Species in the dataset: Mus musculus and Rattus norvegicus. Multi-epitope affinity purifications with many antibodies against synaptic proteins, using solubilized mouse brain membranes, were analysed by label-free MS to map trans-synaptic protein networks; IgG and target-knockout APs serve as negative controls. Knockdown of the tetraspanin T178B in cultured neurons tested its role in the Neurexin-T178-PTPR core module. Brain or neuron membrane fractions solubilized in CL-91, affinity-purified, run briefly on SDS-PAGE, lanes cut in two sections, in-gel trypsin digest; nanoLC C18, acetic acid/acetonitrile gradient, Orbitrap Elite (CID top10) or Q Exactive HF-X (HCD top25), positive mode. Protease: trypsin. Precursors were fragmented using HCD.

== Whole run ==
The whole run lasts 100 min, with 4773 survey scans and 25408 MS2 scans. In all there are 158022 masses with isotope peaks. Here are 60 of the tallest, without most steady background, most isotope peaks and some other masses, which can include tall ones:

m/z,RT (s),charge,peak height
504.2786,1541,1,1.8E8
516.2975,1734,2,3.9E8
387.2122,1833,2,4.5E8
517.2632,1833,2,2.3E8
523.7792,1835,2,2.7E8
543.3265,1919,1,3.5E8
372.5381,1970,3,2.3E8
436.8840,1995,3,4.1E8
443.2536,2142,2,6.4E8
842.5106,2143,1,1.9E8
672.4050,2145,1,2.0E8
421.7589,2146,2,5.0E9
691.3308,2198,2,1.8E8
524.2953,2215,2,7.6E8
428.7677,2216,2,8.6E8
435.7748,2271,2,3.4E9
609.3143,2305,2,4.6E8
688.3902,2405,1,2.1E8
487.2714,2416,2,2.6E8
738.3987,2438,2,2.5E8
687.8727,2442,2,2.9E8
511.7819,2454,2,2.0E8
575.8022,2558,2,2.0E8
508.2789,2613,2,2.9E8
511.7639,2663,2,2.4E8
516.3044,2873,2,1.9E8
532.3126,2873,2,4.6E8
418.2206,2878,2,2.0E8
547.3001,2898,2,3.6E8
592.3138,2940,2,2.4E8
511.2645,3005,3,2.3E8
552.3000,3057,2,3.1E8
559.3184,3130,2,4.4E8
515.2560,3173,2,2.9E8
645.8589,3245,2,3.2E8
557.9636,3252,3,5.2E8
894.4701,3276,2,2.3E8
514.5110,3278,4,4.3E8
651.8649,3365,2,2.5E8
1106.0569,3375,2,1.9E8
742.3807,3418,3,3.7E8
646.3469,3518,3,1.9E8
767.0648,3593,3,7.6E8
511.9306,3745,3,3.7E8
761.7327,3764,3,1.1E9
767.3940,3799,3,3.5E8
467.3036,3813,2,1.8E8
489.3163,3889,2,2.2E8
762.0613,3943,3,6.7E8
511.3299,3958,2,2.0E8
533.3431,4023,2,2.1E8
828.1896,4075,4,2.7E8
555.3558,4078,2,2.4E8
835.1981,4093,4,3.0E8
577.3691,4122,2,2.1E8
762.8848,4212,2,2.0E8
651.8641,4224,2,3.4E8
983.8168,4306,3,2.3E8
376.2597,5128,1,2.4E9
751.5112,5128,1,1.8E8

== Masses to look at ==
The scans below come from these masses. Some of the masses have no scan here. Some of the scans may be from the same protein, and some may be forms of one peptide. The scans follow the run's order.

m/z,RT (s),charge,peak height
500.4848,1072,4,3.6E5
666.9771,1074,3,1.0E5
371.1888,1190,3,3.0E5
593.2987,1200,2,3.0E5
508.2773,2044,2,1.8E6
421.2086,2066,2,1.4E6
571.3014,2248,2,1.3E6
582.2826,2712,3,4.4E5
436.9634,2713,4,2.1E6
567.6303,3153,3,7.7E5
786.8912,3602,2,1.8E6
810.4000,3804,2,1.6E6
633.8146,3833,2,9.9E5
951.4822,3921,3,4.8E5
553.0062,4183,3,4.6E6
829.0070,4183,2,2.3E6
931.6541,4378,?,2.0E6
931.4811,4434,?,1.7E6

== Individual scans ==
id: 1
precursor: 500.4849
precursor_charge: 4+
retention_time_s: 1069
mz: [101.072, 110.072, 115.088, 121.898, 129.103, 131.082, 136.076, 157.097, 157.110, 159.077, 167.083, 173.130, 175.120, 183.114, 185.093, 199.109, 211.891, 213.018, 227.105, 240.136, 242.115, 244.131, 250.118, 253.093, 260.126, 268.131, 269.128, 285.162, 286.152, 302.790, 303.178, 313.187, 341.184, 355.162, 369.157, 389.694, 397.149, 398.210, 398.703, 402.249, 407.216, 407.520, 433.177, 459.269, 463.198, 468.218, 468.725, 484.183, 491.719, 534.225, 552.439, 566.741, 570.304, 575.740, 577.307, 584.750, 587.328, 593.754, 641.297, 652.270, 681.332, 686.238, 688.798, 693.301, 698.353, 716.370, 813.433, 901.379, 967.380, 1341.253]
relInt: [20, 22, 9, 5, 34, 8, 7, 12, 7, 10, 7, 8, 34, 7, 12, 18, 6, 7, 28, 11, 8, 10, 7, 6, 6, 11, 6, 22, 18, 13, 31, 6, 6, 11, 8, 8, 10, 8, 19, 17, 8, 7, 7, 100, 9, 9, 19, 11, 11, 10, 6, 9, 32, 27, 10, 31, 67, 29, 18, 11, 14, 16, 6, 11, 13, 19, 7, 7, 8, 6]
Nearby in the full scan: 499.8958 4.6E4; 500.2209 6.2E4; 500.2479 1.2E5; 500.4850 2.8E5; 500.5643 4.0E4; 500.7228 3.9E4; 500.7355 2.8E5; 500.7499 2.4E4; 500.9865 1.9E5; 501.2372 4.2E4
Proposed peptide: GSDHSSDKSPSTPEQGVQR - 0.99
Annotation:
* 101.072 = immonium Q
* 110.072 = immonium H
* 129.103 = internal GV-CO
* 157.097 = internal GV
* 157.110 = y1-H2O
* 167.083 = internal SP-H2O
* 175.120 = y1
* 185.093 = internal SP
* 199.109 = internal TP
* 227.105 = internal PE
* 244.131 = internal DK
* 253.093 = internal DH
* 286.152 = y2-NH3
* 303.178 = y2
* 313.187 = internal KSP
* 355.162 = internal PEQ
* 397.149 = b4
* 398.210 = y7-H2O++
* 398.703 = y7-NH3++
* 402.249 = y3
* 407.216 = y7++
* 459.269 = y4
* 484.183 = b5
* 534.225 = b11-H2O++
* 570.304 = y5-NH3
* 584.750 = b12-H2O++
* 587.328 = y5
* 593.754 = b12++
* 686.238 = b7
* 698.353 = y6-H2O
* 716.370 = y6
* 813.433 = y7
* 901.379 = b9

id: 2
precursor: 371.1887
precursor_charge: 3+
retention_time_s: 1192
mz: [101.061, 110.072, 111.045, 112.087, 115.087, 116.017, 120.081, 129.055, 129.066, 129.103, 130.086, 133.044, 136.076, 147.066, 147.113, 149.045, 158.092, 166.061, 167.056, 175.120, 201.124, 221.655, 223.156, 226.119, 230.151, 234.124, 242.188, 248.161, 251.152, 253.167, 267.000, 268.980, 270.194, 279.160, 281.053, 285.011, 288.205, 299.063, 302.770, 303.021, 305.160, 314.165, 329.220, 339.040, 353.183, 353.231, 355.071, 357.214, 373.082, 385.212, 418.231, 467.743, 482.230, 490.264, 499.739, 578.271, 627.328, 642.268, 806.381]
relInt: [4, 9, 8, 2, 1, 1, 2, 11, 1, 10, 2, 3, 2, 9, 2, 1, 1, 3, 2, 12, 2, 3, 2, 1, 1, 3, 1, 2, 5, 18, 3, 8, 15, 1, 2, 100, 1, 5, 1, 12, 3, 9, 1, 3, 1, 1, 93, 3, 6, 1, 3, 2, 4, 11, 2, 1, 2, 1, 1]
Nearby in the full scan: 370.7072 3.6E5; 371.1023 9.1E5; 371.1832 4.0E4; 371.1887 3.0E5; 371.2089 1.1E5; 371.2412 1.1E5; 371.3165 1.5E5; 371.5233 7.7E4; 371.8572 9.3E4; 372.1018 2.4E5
Proposed peptide: LKDIC[Carbamidomethyl]SM[Oxidation]TK - 0.90
Annotation:
* 129.103 = y1-H2O
* 130.086 = y1-NH3
* 133.044 = immonium C(cam)
* 147.113 = y1
* 230.151 = y2-H2O
* 242.188 = b2
* 248.161 = y2
* 329.220 = a3
* 357.214 = b3
* 418.231 = y4-CH4SO
* 482.230 = y4
* 499.739 = y8++
* 642.268 = y5

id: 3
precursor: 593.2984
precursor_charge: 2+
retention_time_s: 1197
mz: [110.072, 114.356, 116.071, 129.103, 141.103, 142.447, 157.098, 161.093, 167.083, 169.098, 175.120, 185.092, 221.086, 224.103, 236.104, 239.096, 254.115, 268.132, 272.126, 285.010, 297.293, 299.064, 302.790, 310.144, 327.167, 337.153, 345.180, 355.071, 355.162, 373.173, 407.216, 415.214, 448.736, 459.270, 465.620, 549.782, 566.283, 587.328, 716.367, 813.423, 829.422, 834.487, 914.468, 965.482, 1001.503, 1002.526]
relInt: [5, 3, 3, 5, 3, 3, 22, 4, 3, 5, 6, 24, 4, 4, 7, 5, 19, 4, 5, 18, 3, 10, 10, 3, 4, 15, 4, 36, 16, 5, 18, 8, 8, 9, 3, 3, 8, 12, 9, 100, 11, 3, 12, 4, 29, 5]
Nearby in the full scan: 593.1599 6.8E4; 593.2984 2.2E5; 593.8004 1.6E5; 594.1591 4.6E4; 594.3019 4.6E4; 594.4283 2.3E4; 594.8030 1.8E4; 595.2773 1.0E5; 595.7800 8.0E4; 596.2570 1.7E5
Compared with scan 1, this peptide measures about 813.33 Da lighter. Shared peaks include scan 1's y1, y4, y5, y6, y7 and y7++.
Proposed peptide: SPSTPEQGVQR - 0.99
Annotation:
* 157.098 = a2
* 167.083 = b2-H2O
* 175.120 = y1
* 185.092 = b2
* 254.115 = b3-H2O
* 272.126 = b3
* 345.180 = a4
* 355.162 = b4-H2O
* 373.173 = b4
* 407.216 = y7++
* 448.736 = y8-H2O++
* 459.270 = y4
* 549.782 = y10++
* 587.328 = y5
* 716.367 = y6
* 813.423 = y7
* 914.468 = y8
* 1001.503 = y9

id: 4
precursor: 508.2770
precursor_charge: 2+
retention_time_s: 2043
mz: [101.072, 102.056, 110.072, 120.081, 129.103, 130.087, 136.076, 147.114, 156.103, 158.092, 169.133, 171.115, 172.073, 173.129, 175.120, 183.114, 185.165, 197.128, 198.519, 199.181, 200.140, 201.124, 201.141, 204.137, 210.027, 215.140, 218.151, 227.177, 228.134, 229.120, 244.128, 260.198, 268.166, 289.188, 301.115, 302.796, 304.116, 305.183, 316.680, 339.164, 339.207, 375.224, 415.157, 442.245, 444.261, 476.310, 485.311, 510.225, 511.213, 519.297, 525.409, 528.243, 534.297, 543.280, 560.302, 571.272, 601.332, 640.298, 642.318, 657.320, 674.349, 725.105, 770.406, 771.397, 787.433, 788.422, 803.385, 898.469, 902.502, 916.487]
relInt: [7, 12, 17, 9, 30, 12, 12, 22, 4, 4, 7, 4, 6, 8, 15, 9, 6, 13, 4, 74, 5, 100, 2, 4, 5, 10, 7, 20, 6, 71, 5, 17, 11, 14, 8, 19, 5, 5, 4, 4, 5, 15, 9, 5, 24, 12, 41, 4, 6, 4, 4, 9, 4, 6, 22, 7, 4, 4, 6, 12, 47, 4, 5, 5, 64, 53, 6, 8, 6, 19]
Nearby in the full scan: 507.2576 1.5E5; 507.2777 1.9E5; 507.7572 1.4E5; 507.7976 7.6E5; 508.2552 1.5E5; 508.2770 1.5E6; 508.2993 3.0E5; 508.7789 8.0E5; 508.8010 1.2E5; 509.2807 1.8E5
Proposed peptide: VEINGQDLK - 0.99
Annotation:
* 101.072 = immonium Q
* 102.056 = immonium E
* 129.103 = y1-H2O
* 130.087 = y1-NH3
* 147.114 = y1
* 172.073 = internal NG
* 200.140 = internal IN-CO
* 201.124 = a2
* 228.134 = internal IN
* 229.120 = b2
* 260.198 = y2
* 301.115 = internal GQD
* 375.224 = y3
* 415.157 = internal NGQD
* 543.280 = y5-NH3
* 560.302 = y5
* 657.320 = y6-NH3
* 674.349 = y6
* 770.406 = y7-NH3
* 787.433 = y7
* 898.469 = y8-H2O
* 916.487 = y8

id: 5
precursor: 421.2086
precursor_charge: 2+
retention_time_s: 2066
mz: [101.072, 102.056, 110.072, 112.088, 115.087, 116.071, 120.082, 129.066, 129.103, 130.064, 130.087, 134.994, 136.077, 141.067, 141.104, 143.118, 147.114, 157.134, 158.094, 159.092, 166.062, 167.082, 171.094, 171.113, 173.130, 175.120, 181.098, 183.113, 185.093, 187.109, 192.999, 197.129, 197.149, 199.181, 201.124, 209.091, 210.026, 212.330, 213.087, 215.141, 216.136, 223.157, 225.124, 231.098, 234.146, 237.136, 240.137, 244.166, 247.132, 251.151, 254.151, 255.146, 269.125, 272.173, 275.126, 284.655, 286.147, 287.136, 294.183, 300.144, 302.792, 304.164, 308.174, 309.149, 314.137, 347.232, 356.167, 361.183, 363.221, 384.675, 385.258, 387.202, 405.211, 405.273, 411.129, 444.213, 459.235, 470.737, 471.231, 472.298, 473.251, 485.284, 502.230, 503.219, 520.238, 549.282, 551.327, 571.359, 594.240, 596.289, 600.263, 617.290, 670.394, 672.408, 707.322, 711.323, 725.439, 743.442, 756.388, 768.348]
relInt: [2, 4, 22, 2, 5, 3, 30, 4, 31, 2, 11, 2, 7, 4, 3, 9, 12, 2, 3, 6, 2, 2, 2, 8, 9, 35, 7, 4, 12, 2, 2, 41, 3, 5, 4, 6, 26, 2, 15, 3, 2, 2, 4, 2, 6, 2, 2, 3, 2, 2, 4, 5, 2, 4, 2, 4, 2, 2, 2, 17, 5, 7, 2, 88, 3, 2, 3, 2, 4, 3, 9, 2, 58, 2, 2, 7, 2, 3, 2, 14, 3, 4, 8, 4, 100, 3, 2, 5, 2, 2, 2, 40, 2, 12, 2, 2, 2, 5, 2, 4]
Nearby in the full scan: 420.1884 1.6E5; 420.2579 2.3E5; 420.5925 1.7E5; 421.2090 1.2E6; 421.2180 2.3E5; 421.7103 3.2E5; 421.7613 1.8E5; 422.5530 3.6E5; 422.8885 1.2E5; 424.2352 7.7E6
Proposed peptide: [Gln->pyro-Glu]-QLPDTER - 0.99
Annotation:
* 101.072 = immonium Q
* 102.056 = immonium E
* 112.088 = immonium R-NH3
* 158.094 = y1-NH3
* 175.120 = y1
* 185.093 = internal PD-CO
* 197.129 = a2
* 213.087 = internal PD
* 225.124 = b2
* 231.098 = internal TE
* 287.136 = y2-NH3
* 294.183 = a3
* 300.144 = y5-H2O++
* 304.164 = y2
* 309.149 = y5++
* 314.137 = internal PDT
* 387.202 = y3-H2O
* 405.211 = y3
* 502.230 = y4-H2O
* 520.238 = y4
* 600.263 = y5-NH3
* 617.290 = y5

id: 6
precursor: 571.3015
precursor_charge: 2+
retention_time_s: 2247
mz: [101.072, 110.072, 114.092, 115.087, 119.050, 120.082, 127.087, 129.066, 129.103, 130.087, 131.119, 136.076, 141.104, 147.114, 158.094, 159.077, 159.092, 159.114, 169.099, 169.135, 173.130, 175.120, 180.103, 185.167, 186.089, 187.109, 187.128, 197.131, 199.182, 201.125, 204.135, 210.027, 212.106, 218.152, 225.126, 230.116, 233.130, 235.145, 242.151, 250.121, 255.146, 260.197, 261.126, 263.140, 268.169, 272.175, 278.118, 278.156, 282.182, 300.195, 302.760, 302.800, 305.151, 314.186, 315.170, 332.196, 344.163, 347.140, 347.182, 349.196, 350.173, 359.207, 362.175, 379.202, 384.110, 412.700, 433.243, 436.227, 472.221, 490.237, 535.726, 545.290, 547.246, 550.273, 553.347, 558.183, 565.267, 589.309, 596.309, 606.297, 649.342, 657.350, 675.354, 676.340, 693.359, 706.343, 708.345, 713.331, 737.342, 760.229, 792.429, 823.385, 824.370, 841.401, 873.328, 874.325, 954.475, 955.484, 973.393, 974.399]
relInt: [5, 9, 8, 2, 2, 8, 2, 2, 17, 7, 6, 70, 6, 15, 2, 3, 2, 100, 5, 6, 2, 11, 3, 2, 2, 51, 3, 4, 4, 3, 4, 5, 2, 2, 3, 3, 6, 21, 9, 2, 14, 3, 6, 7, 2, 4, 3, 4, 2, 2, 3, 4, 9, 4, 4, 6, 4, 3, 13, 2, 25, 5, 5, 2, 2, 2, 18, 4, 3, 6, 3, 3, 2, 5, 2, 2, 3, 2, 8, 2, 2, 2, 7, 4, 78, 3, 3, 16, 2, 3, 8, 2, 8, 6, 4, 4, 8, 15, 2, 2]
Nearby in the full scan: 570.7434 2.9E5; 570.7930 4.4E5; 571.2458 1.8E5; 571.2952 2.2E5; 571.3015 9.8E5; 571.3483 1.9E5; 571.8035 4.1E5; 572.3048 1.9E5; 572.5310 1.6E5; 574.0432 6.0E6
Proposed peptide: SVYVPYTQGK - 0.99
Annotation:
* 101.072 = immonium Q
* 129.103 = y1-H2O
* 130.087 = y1-NH3
* 136.076 = immonium Y
* 147.114 = y1
* 158.094 = internal QG-CO
* 159.114 = a2
* 169.099 = b2-H2O
* 169.135 = internal VP-CO
* 186.089 = internal QG
* 187.109 = b2
* 197.131 = internal VP
* 204.135 = y2
* 212.106 = internal TQ-H2O
* 230.116 = internal TQ
* 233.130 = internal PY-CO
* 235.145 = internal VY-CO
* 261.126 = internal PY
* 263.140 = internal VY
* 314.186 = y3-H2O
* 315.170 = y3-NH3
* 332.196 = y3
* 344.163 = internal PYT-H2O
* 347.182 = y6++
* 350.173 = b3
* 362.175 = internal PYT
* 433.243 = y4
* 596.309 = y5
* 675.354 = y6-H2O
* 676.340 = y6-NH3
* 693.359 = y6
* 792.429 = y7
Probable second peptide in the scan: SVLQYNSAMK, 2+, precursor 570.79. Ions: y2 278.156, b3 300.195, y4 436.227, y6 713.331, y8 954.475

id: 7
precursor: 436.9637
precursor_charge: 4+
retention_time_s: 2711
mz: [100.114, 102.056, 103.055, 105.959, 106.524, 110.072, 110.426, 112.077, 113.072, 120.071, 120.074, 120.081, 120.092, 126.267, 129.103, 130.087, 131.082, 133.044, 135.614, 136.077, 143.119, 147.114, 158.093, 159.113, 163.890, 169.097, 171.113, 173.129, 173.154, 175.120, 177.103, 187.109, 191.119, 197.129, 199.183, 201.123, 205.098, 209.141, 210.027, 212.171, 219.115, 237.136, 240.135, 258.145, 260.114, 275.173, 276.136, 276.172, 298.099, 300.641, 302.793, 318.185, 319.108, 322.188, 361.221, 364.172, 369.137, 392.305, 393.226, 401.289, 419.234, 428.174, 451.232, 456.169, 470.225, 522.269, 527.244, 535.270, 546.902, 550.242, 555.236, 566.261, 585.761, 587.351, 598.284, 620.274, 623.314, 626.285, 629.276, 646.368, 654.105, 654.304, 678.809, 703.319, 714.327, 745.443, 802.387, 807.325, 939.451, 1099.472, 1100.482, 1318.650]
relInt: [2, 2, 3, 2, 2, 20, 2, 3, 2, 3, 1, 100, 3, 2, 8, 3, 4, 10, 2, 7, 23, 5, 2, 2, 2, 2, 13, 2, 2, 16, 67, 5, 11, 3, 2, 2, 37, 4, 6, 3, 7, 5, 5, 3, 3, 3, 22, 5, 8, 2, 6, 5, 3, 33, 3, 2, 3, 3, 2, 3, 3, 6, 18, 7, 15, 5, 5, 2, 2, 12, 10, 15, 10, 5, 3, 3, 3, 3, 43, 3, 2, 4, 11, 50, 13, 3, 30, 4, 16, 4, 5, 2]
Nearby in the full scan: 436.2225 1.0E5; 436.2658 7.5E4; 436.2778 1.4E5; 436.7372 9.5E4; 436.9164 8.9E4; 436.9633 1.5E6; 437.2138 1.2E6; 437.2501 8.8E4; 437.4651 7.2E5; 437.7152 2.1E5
Proposed peptide: IGFAVSAC[Carbamidomethyl]HVHDEFR - 0.99
Annotation:
* 102.056 = immonium E
* 110.072 = immonium H
* 120.081 = immonium F
* 133.044 = immonium C(cam)
* 143.119 = a2
* 158.093 = y1-NH3
* 159.113 = internal VS-CO
* 169.097 = internal VS-H2O
* 171.113 = b2
* 175.120 = y1
* 177.103 = internal GF-CO
* 187.109 = internal VS
* 191.119 = internal FA-CO
* 205.098 = internal GF
* 209.141 = internal HV-CO
* 219.115 = internal FA
* 237.136 = internal HV
* 240.135 = internal AVS-H2O
* 258.145 = internal AVS
* 276.136 = internal GFA
* 298.099 = internal C[Carbamidomethyl]H
* 318.185 = b3
* 319.108 = internal SAC[Carbamidomethyl]
* 322.188 = y2
* 369.137 = internal AC[Carbamidomethyl]H
* 451.232 = y3
* 456.169 = internal SAC[Carbamidomethyl]H
* 470.225 = y7++
* 550.242 = y8++
* 566.261 = y4
* 585.761 = y9++
* 620.274 = y10-H2O++
* 629.276 = y10++
* 678.809 = y11++
* 703.319 = y5
* 714.327 = y12++
* 802.387 = y6
* 939.451 = y7
* 1099.472 = y8
* 1100.482 = y8 13C

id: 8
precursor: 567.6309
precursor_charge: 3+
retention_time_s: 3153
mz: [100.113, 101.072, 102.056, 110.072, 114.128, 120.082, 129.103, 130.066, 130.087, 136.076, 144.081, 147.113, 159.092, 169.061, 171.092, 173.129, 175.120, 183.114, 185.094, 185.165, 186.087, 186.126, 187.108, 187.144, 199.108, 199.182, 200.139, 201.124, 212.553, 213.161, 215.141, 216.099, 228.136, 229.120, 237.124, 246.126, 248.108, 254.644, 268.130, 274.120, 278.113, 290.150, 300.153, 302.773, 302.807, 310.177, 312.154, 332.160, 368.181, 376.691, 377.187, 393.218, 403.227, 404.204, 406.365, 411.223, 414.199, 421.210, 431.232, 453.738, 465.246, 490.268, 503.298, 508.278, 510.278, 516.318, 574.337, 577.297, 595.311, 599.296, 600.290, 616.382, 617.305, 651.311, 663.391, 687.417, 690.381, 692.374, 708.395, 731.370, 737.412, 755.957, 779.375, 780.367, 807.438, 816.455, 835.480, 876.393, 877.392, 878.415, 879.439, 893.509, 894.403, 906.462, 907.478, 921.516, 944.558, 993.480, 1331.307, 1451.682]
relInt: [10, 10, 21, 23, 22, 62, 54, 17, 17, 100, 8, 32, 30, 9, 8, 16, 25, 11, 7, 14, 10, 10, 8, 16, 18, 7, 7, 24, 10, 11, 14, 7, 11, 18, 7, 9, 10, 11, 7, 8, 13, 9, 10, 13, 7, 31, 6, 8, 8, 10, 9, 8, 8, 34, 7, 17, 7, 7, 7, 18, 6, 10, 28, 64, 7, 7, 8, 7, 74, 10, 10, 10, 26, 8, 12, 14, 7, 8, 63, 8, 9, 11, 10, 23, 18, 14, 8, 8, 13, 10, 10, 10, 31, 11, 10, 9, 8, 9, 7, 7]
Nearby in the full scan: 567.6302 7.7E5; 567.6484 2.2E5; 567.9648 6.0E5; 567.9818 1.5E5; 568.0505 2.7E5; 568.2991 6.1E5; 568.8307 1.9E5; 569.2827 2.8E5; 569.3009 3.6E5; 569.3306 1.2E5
Proposed peptide: KSQSWYNVLSPTYK - 0.99
Annotation:
* 101.072 = immonium Q
* 129.103 = y1-H2O
* 130.087 = y1-NH3
* 136.076 = immonium Y
* 147.113 = y1
* 159.092 = immonium W
* 173.129 = internal LS-CO
* 183.114 = internal LS-H2O
* 185.094 = internal SP
* 185.165 = internal VL-CO
* 199.108 = b2-NH3
* 201.124 = internal LS
* 213.161 = internal VL
* 216.099 = internal SQ
* 246.126 = y4-NH3++
* 254.644 = y4++
* 274.120 = internal SW
* 278.113 = internal YN
* 300.153 = b5-H2O++
* 310.177 = y2
* 393.218 = y3-H2O
* 411.223 = y3
* 414.199 = b4-NH3
* 431.232 = b4
* 490.268 = y4-H2O
* 508.278 = y4
* 577.297 = y5-H2O
* 595.311 = y5
* 599.296 = b5-H2O
* 617.305 = b5
* 690.381 = y6-H2O
* 708.395 = y6
* 780.367 = b6
* 876.393 = b7-H2O
* 877.392 = b7-NH3
* 894.403 = b7
* 921.516 = y8
* 993.480 = b8

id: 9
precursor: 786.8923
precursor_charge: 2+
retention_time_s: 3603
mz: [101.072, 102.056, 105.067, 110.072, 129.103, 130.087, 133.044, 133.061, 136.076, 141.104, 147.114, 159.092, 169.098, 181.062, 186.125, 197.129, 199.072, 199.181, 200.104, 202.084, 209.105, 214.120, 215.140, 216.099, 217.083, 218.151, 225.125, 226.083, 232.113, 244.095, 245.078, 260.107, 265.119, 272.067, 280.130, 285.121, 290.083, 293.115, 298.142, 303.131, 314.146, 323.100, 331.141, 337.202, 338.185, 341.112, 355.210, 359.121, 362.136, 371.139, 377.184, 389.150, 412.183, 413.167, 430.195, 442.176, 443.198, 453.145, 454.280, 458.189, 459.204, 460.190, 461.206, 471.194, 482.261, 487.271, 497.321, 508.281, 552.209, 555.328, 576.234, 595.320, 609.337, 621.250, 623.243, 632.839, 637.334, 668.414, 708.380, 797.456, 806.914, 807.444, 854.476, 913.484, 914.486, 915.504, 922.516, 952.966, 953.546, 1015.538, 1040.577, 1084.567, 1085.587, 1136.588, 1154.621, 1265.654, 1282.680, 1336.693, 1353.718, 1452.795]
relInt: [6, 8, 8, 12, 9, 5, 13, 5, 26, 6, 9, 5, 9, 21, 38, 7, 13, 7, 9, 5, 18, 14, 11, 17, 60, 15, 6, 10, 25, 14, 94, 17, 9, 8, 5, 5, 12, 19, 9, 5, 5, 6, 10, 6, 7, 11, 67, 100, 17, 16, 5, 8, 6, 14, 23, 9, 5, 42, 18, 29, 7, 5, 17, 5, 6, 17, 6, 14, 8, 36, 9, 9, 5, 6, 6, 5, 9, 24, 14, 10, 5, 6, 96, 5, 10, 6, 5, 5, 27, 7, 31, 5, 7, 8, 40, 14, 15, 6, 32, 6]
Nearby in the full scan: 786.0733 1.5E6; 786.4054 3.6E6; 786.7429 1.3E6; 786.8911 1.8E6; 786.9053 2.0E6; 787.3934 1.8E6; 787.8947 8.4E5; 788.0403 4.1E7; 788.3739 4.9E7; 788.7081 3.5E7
Relative to scan 8, the neutral mass is about 128.10 Da lighter. The peaks in common include that scan's y1, y4 and y5. Shifted by that mass: scan 8's b4 to 303.131 (b3 here).
Proposed peptide: SQSWYNVLSPTYK - 0.90
Annotation:
* 101.072 = immonium Q
* 129.103 = y1-H2O
* 130.087 = y1-NH3
* 136.076 = immonium Y
* 147.114 = y1
* 159.092 = immonium W
* 199.072 = b2-NH3
* 216.099 = b2
* 285.121 = b3-H2O
* 303.131 = b3
* 471.194 = b4-H2O
* 508.281 = y4
* 595.320 = y5
* 1084.567 = y9

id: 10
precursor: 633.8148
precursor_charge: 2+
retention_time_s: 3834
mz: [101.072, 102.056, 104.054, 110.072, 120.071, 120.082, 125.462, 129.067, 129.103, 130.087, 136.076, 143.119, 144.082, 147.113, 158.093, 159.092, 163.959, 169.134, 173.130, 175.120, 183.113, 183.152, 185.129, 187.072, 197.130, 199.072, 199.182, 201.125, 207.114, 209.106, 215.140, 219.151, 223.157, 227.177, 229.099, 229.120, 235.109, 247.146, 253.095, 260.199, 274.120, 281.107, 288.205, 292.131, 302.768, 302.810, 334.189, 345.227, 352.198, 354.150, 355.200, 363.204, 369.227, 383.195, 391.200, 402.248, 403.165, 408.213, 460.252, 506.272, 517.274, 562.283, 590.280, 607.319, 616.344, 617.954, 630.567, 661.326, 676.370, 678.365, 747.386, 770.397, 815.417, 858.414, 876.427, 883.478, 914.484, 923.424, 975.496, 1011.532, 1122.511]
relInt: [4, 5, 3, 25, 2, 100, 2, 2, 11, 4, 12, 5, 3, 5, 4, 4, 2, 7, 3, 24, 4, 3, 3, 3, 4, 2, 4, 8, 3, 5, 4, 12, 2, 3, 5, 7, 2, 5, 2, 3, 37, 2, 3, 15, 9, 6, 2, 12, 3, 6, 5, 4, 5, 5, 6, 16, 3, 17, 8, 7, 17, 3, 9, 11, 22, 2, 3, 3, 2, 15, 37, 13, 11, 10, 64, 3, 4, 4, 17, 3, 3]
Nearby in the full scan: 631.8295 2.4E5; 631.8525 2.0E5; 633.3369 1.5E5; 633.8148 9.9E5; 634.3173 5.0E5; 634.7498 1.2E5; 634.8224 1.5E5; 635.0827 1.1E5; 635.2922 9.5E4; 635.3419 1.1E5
Proposed peptide: GSFVEMVDNLR - 0.99
Annotation:
* 102.056 = immonium E
* 104.054 = immonium M
* 120.082 = immonium F
* 158.093 = y1-NH3
* 175.120 = y1
* 201.125 = internal VE-CO
* 207.114 = internal SF-CO
* 219.151 = internal FV-CO
* 229.120 = internal VE
* 235.109 = internal SF
* 247.146 = internal FV
* 274.120 = b3-H2O
* 288.205 = y2
* 292.131 = b3
* 363.204 = a4
* 391.200 = b4
* 402.248 = y3
* 517.274 = y4
* 616.344 = y5
* 747.386 = y6
* 858.414 = y7-H2O
* 876.427 = y7
* 975.496 = y8

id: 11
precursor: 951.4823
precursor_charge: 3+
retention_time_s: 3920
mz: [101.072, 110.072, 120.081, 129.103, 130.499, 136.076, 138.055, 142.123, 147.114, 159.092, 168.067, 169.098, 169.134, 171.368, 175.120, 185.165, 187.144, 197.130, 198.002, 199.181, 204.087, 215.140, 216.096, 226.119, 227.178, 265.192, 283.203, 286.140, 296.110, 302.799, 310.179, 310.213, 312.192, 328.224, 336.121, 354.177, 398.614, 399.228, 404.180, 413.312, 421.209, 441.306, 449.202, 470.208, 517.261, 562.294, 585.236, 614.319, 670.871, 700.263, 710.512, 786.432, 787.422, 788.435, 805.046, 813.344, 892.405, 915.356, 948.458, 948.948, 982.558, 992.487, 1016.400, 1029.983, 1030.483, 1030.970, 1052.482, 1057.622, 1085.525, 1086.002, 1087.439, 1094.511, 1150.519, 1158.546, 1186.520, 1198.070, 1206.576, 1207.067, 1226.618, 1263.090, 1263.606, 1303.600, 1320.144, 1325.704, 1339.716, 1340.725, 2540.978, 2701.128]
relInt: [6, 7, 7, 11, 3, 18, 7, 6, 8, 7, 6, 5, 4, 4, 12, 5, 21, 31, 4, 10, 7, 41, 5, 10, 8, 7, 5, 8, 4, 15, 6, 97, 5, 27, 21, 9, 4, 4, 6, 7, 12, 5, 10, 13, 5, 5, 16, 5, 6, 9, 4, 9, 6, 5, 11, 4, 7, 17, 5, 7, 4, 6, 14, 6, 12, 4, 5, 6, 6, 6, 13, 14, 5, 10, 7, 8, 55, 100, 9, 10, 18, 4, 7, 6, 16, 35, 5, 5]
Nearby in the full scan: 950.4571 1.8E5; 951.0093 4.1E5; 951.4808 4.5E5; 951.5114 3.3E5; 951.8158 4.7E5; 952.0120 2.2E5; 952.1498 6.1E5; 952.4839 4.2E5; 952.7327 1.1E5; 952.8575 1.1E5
Proposed peptide: ITILPQQYLRPVEDVATSQDDC[Carbamidomethyl]YK - 0.99
Annotation:
* 101.072 = immonium Q
* 129.103 = y1-H2O
* 136.076 = immonium Y
* 147.114 = y1
* 187.144 = a2
* 197.130 = b2-H2O
* 199.181 = internal IL-CO
* 215.140 = b2
* 226.119 = internal PQ
* 227.178 = internal IL
* 286.140 = internal DVA
* 310.179 = y2
* 310.213 = b3-H2O
* 328.224 = b3
* 354.177 = internal PQQ
* 413.312 = a4
* 441.306 = b4
* 470.208 = y3
* 585.236 = y4
* 700.263 = y5
* 786.432 = internal PQQYLR
* 915.356 = y7
* 948.458 = y16++
* 1016.400 = y8
* 1029.983 = y17++
* 1030.483 = y17++ 13C
* 1087.439 = y9
* 1186.520 = y10
* 1198.070 = y20-NH3++
* 1206.576 = y20++
* 1207.067 = y20++ 13C
* 1263.090 = y21++
* 1263.606 = b22-NH3++

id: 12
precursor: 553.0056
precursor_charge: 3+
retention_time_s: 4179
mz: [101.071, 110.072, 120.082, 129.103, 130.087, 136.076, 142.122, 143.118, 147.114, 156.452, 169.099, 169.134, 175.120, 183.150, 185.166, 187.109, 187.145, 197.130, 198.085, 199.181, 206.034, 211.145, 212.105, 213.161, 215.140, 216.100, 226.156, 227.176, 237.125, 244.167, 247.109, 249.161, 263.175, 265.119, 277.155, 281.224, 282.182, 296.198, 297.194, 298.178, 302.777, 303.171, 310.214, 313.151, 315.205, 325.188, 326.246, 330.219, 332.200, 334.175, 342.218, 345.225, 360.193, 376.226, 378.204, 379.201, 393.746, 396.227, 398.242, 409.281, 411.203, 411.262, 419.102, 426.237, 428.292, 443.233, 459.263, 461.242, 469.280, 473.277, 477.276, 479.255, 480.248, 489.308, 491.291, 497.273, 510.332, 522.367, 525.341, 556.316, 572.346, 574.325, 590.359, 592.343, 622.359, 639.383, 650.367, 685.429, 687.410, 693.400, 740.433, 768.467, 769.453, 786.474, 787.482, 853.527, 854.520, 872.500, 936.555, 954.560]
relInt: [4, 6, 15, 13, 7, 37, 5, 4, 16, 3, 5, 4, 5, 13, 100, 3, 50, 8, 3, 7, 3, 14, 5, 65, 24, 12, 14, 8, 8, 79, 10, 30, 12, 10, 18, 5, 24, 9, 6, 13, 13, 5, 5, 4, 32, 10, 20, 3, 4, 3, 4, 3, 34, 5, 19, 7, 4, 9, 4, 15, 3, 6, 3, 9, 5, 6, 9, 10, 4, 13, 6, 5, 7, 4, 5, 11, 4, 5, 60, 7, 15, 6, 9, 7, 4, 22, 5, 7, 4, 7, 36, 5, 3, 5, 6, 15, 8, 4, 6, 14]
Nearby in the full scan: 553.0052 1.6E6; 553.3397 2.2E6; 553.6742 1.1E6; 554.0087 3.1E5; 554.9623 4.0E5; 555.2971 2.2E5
Proposed peptide: VILYTITLTNPLAPK - 0.99
Annotation:
* 129.103 = y1-H2O
* 130.087 = y1-NH3
* 136.076 = immonium Y
* 147.114 = y1
* 169.099 = internal AP
* 183.150 = internal PL-CO
* 185.166 = a2
* 187.145 = internal TI-CO
* 197.130 = internal TI-H2O
* 199.181 = internal IL-CO
* 211.145 = internal PL
* 212.105 = internal NP
* 213.161 = b2
* 215.140 = internal TI
* 216.100 = internal TN
* 226.156 = y2-H2O
* 227.176 = internal IL
* 237.125 = internal YT-CO
* 244.167 = y2
* 247.109 = internal YT-H2O
* 249.161 = internal LY-CO
* 263.175 = y5++
* 265.119 = internal YT
* 277.155 = internal LY
* 282.182 = internal PLA
* 297.194 = y3-H2O
* 298.178 = y3-NH3
* 313.151 = internal TNP
* 315.205 = y3
* 325.188 = internal NPL
* 326.246 = b3
* 360.193 = internal LYT-H2O
* 378.204 = internal LYT
* 396.227 = internal NPLA
* 411.262 = y4-NH3
* 426.237 = internal LTNP
* 428.292 = y4
* 479.255 = internal YTIT
* 489.308 = b4
* 491.291 = internal ILYT
* 525.341 = y5
* 572.346 = b5-H2O
* 590.359 = b5
* 622.359 = y6-NH3
* 639.383 = y6
* 685.429 = b6-H2O
* 740.433 = y7
* 786.474 = b7-H2O
* 853.527 = y8
* 936.555 = y9-H2O
* 954.560 = y9

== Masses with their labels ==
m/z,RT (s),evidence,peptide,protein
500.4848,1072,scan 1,GSDHSSDKSPSTPEQGVQR,Gramd1b
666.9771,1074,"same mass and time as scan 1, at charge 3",GSDHSSDKSPSTPEQGVQR,Gramd1b
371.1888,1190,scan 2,LKDIC[Carbamidomethyl]SM[Oxidation]TK,Gramd1b
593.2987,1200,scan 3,SPSTPEQGVQR,Gramd1b
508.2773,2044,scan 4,VEINGQDLK,Bace1
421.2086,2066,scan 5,[Gln->pyro-Glu]-QLPDTER,Gramd1b
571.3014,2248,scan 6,SVYVPYTQGK,Bace1
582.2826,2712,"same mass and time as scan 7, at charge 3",IGFAVSAC[Carbamidomethyl]HVHDEFR,Bace1
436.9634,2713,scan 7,IGFAVSAC[Carbamidomethyl]HVHDEFR,Bace1
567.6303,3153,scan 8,KSQSWYNVLSPTYK,Gramd1b
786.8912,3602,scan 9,SQSWYNVLSPTYK,Gramd1b
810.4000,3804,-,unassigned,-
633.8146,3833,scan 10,GSFVEMVDNLR,Bace1
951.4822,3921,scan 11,ITILPQQYLRPVEDVATSQDDC[Carbamidomethyl]YK,Bace1
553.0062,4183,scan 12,VILYTITLTNPLAPK,Gramd1b
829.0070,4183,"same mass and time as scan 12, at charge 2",VILYTITLTNPLAPK,Gramd1b
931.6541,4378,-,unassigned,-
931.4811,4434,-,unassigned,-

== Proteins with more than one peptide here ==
- Scans 1, 2, 3, 5, 8, 9 and 12: 7 peptides of Protein Aster-B (Gramd1b, Q80TI0, Mus musculus). These scans cover residues 45-63, 79-92, 104-110, 153-161 and 427-441 of its 738 residues.
- Scans 4, 6, 7, 10 and 11: 5 peptides of Beta-secretase 1 (Bace1, P56819, Rattus norvegicus). These scans cover residues 58-68, 127-136, 267-275, 359-382 and 413-427 of its 501 residues.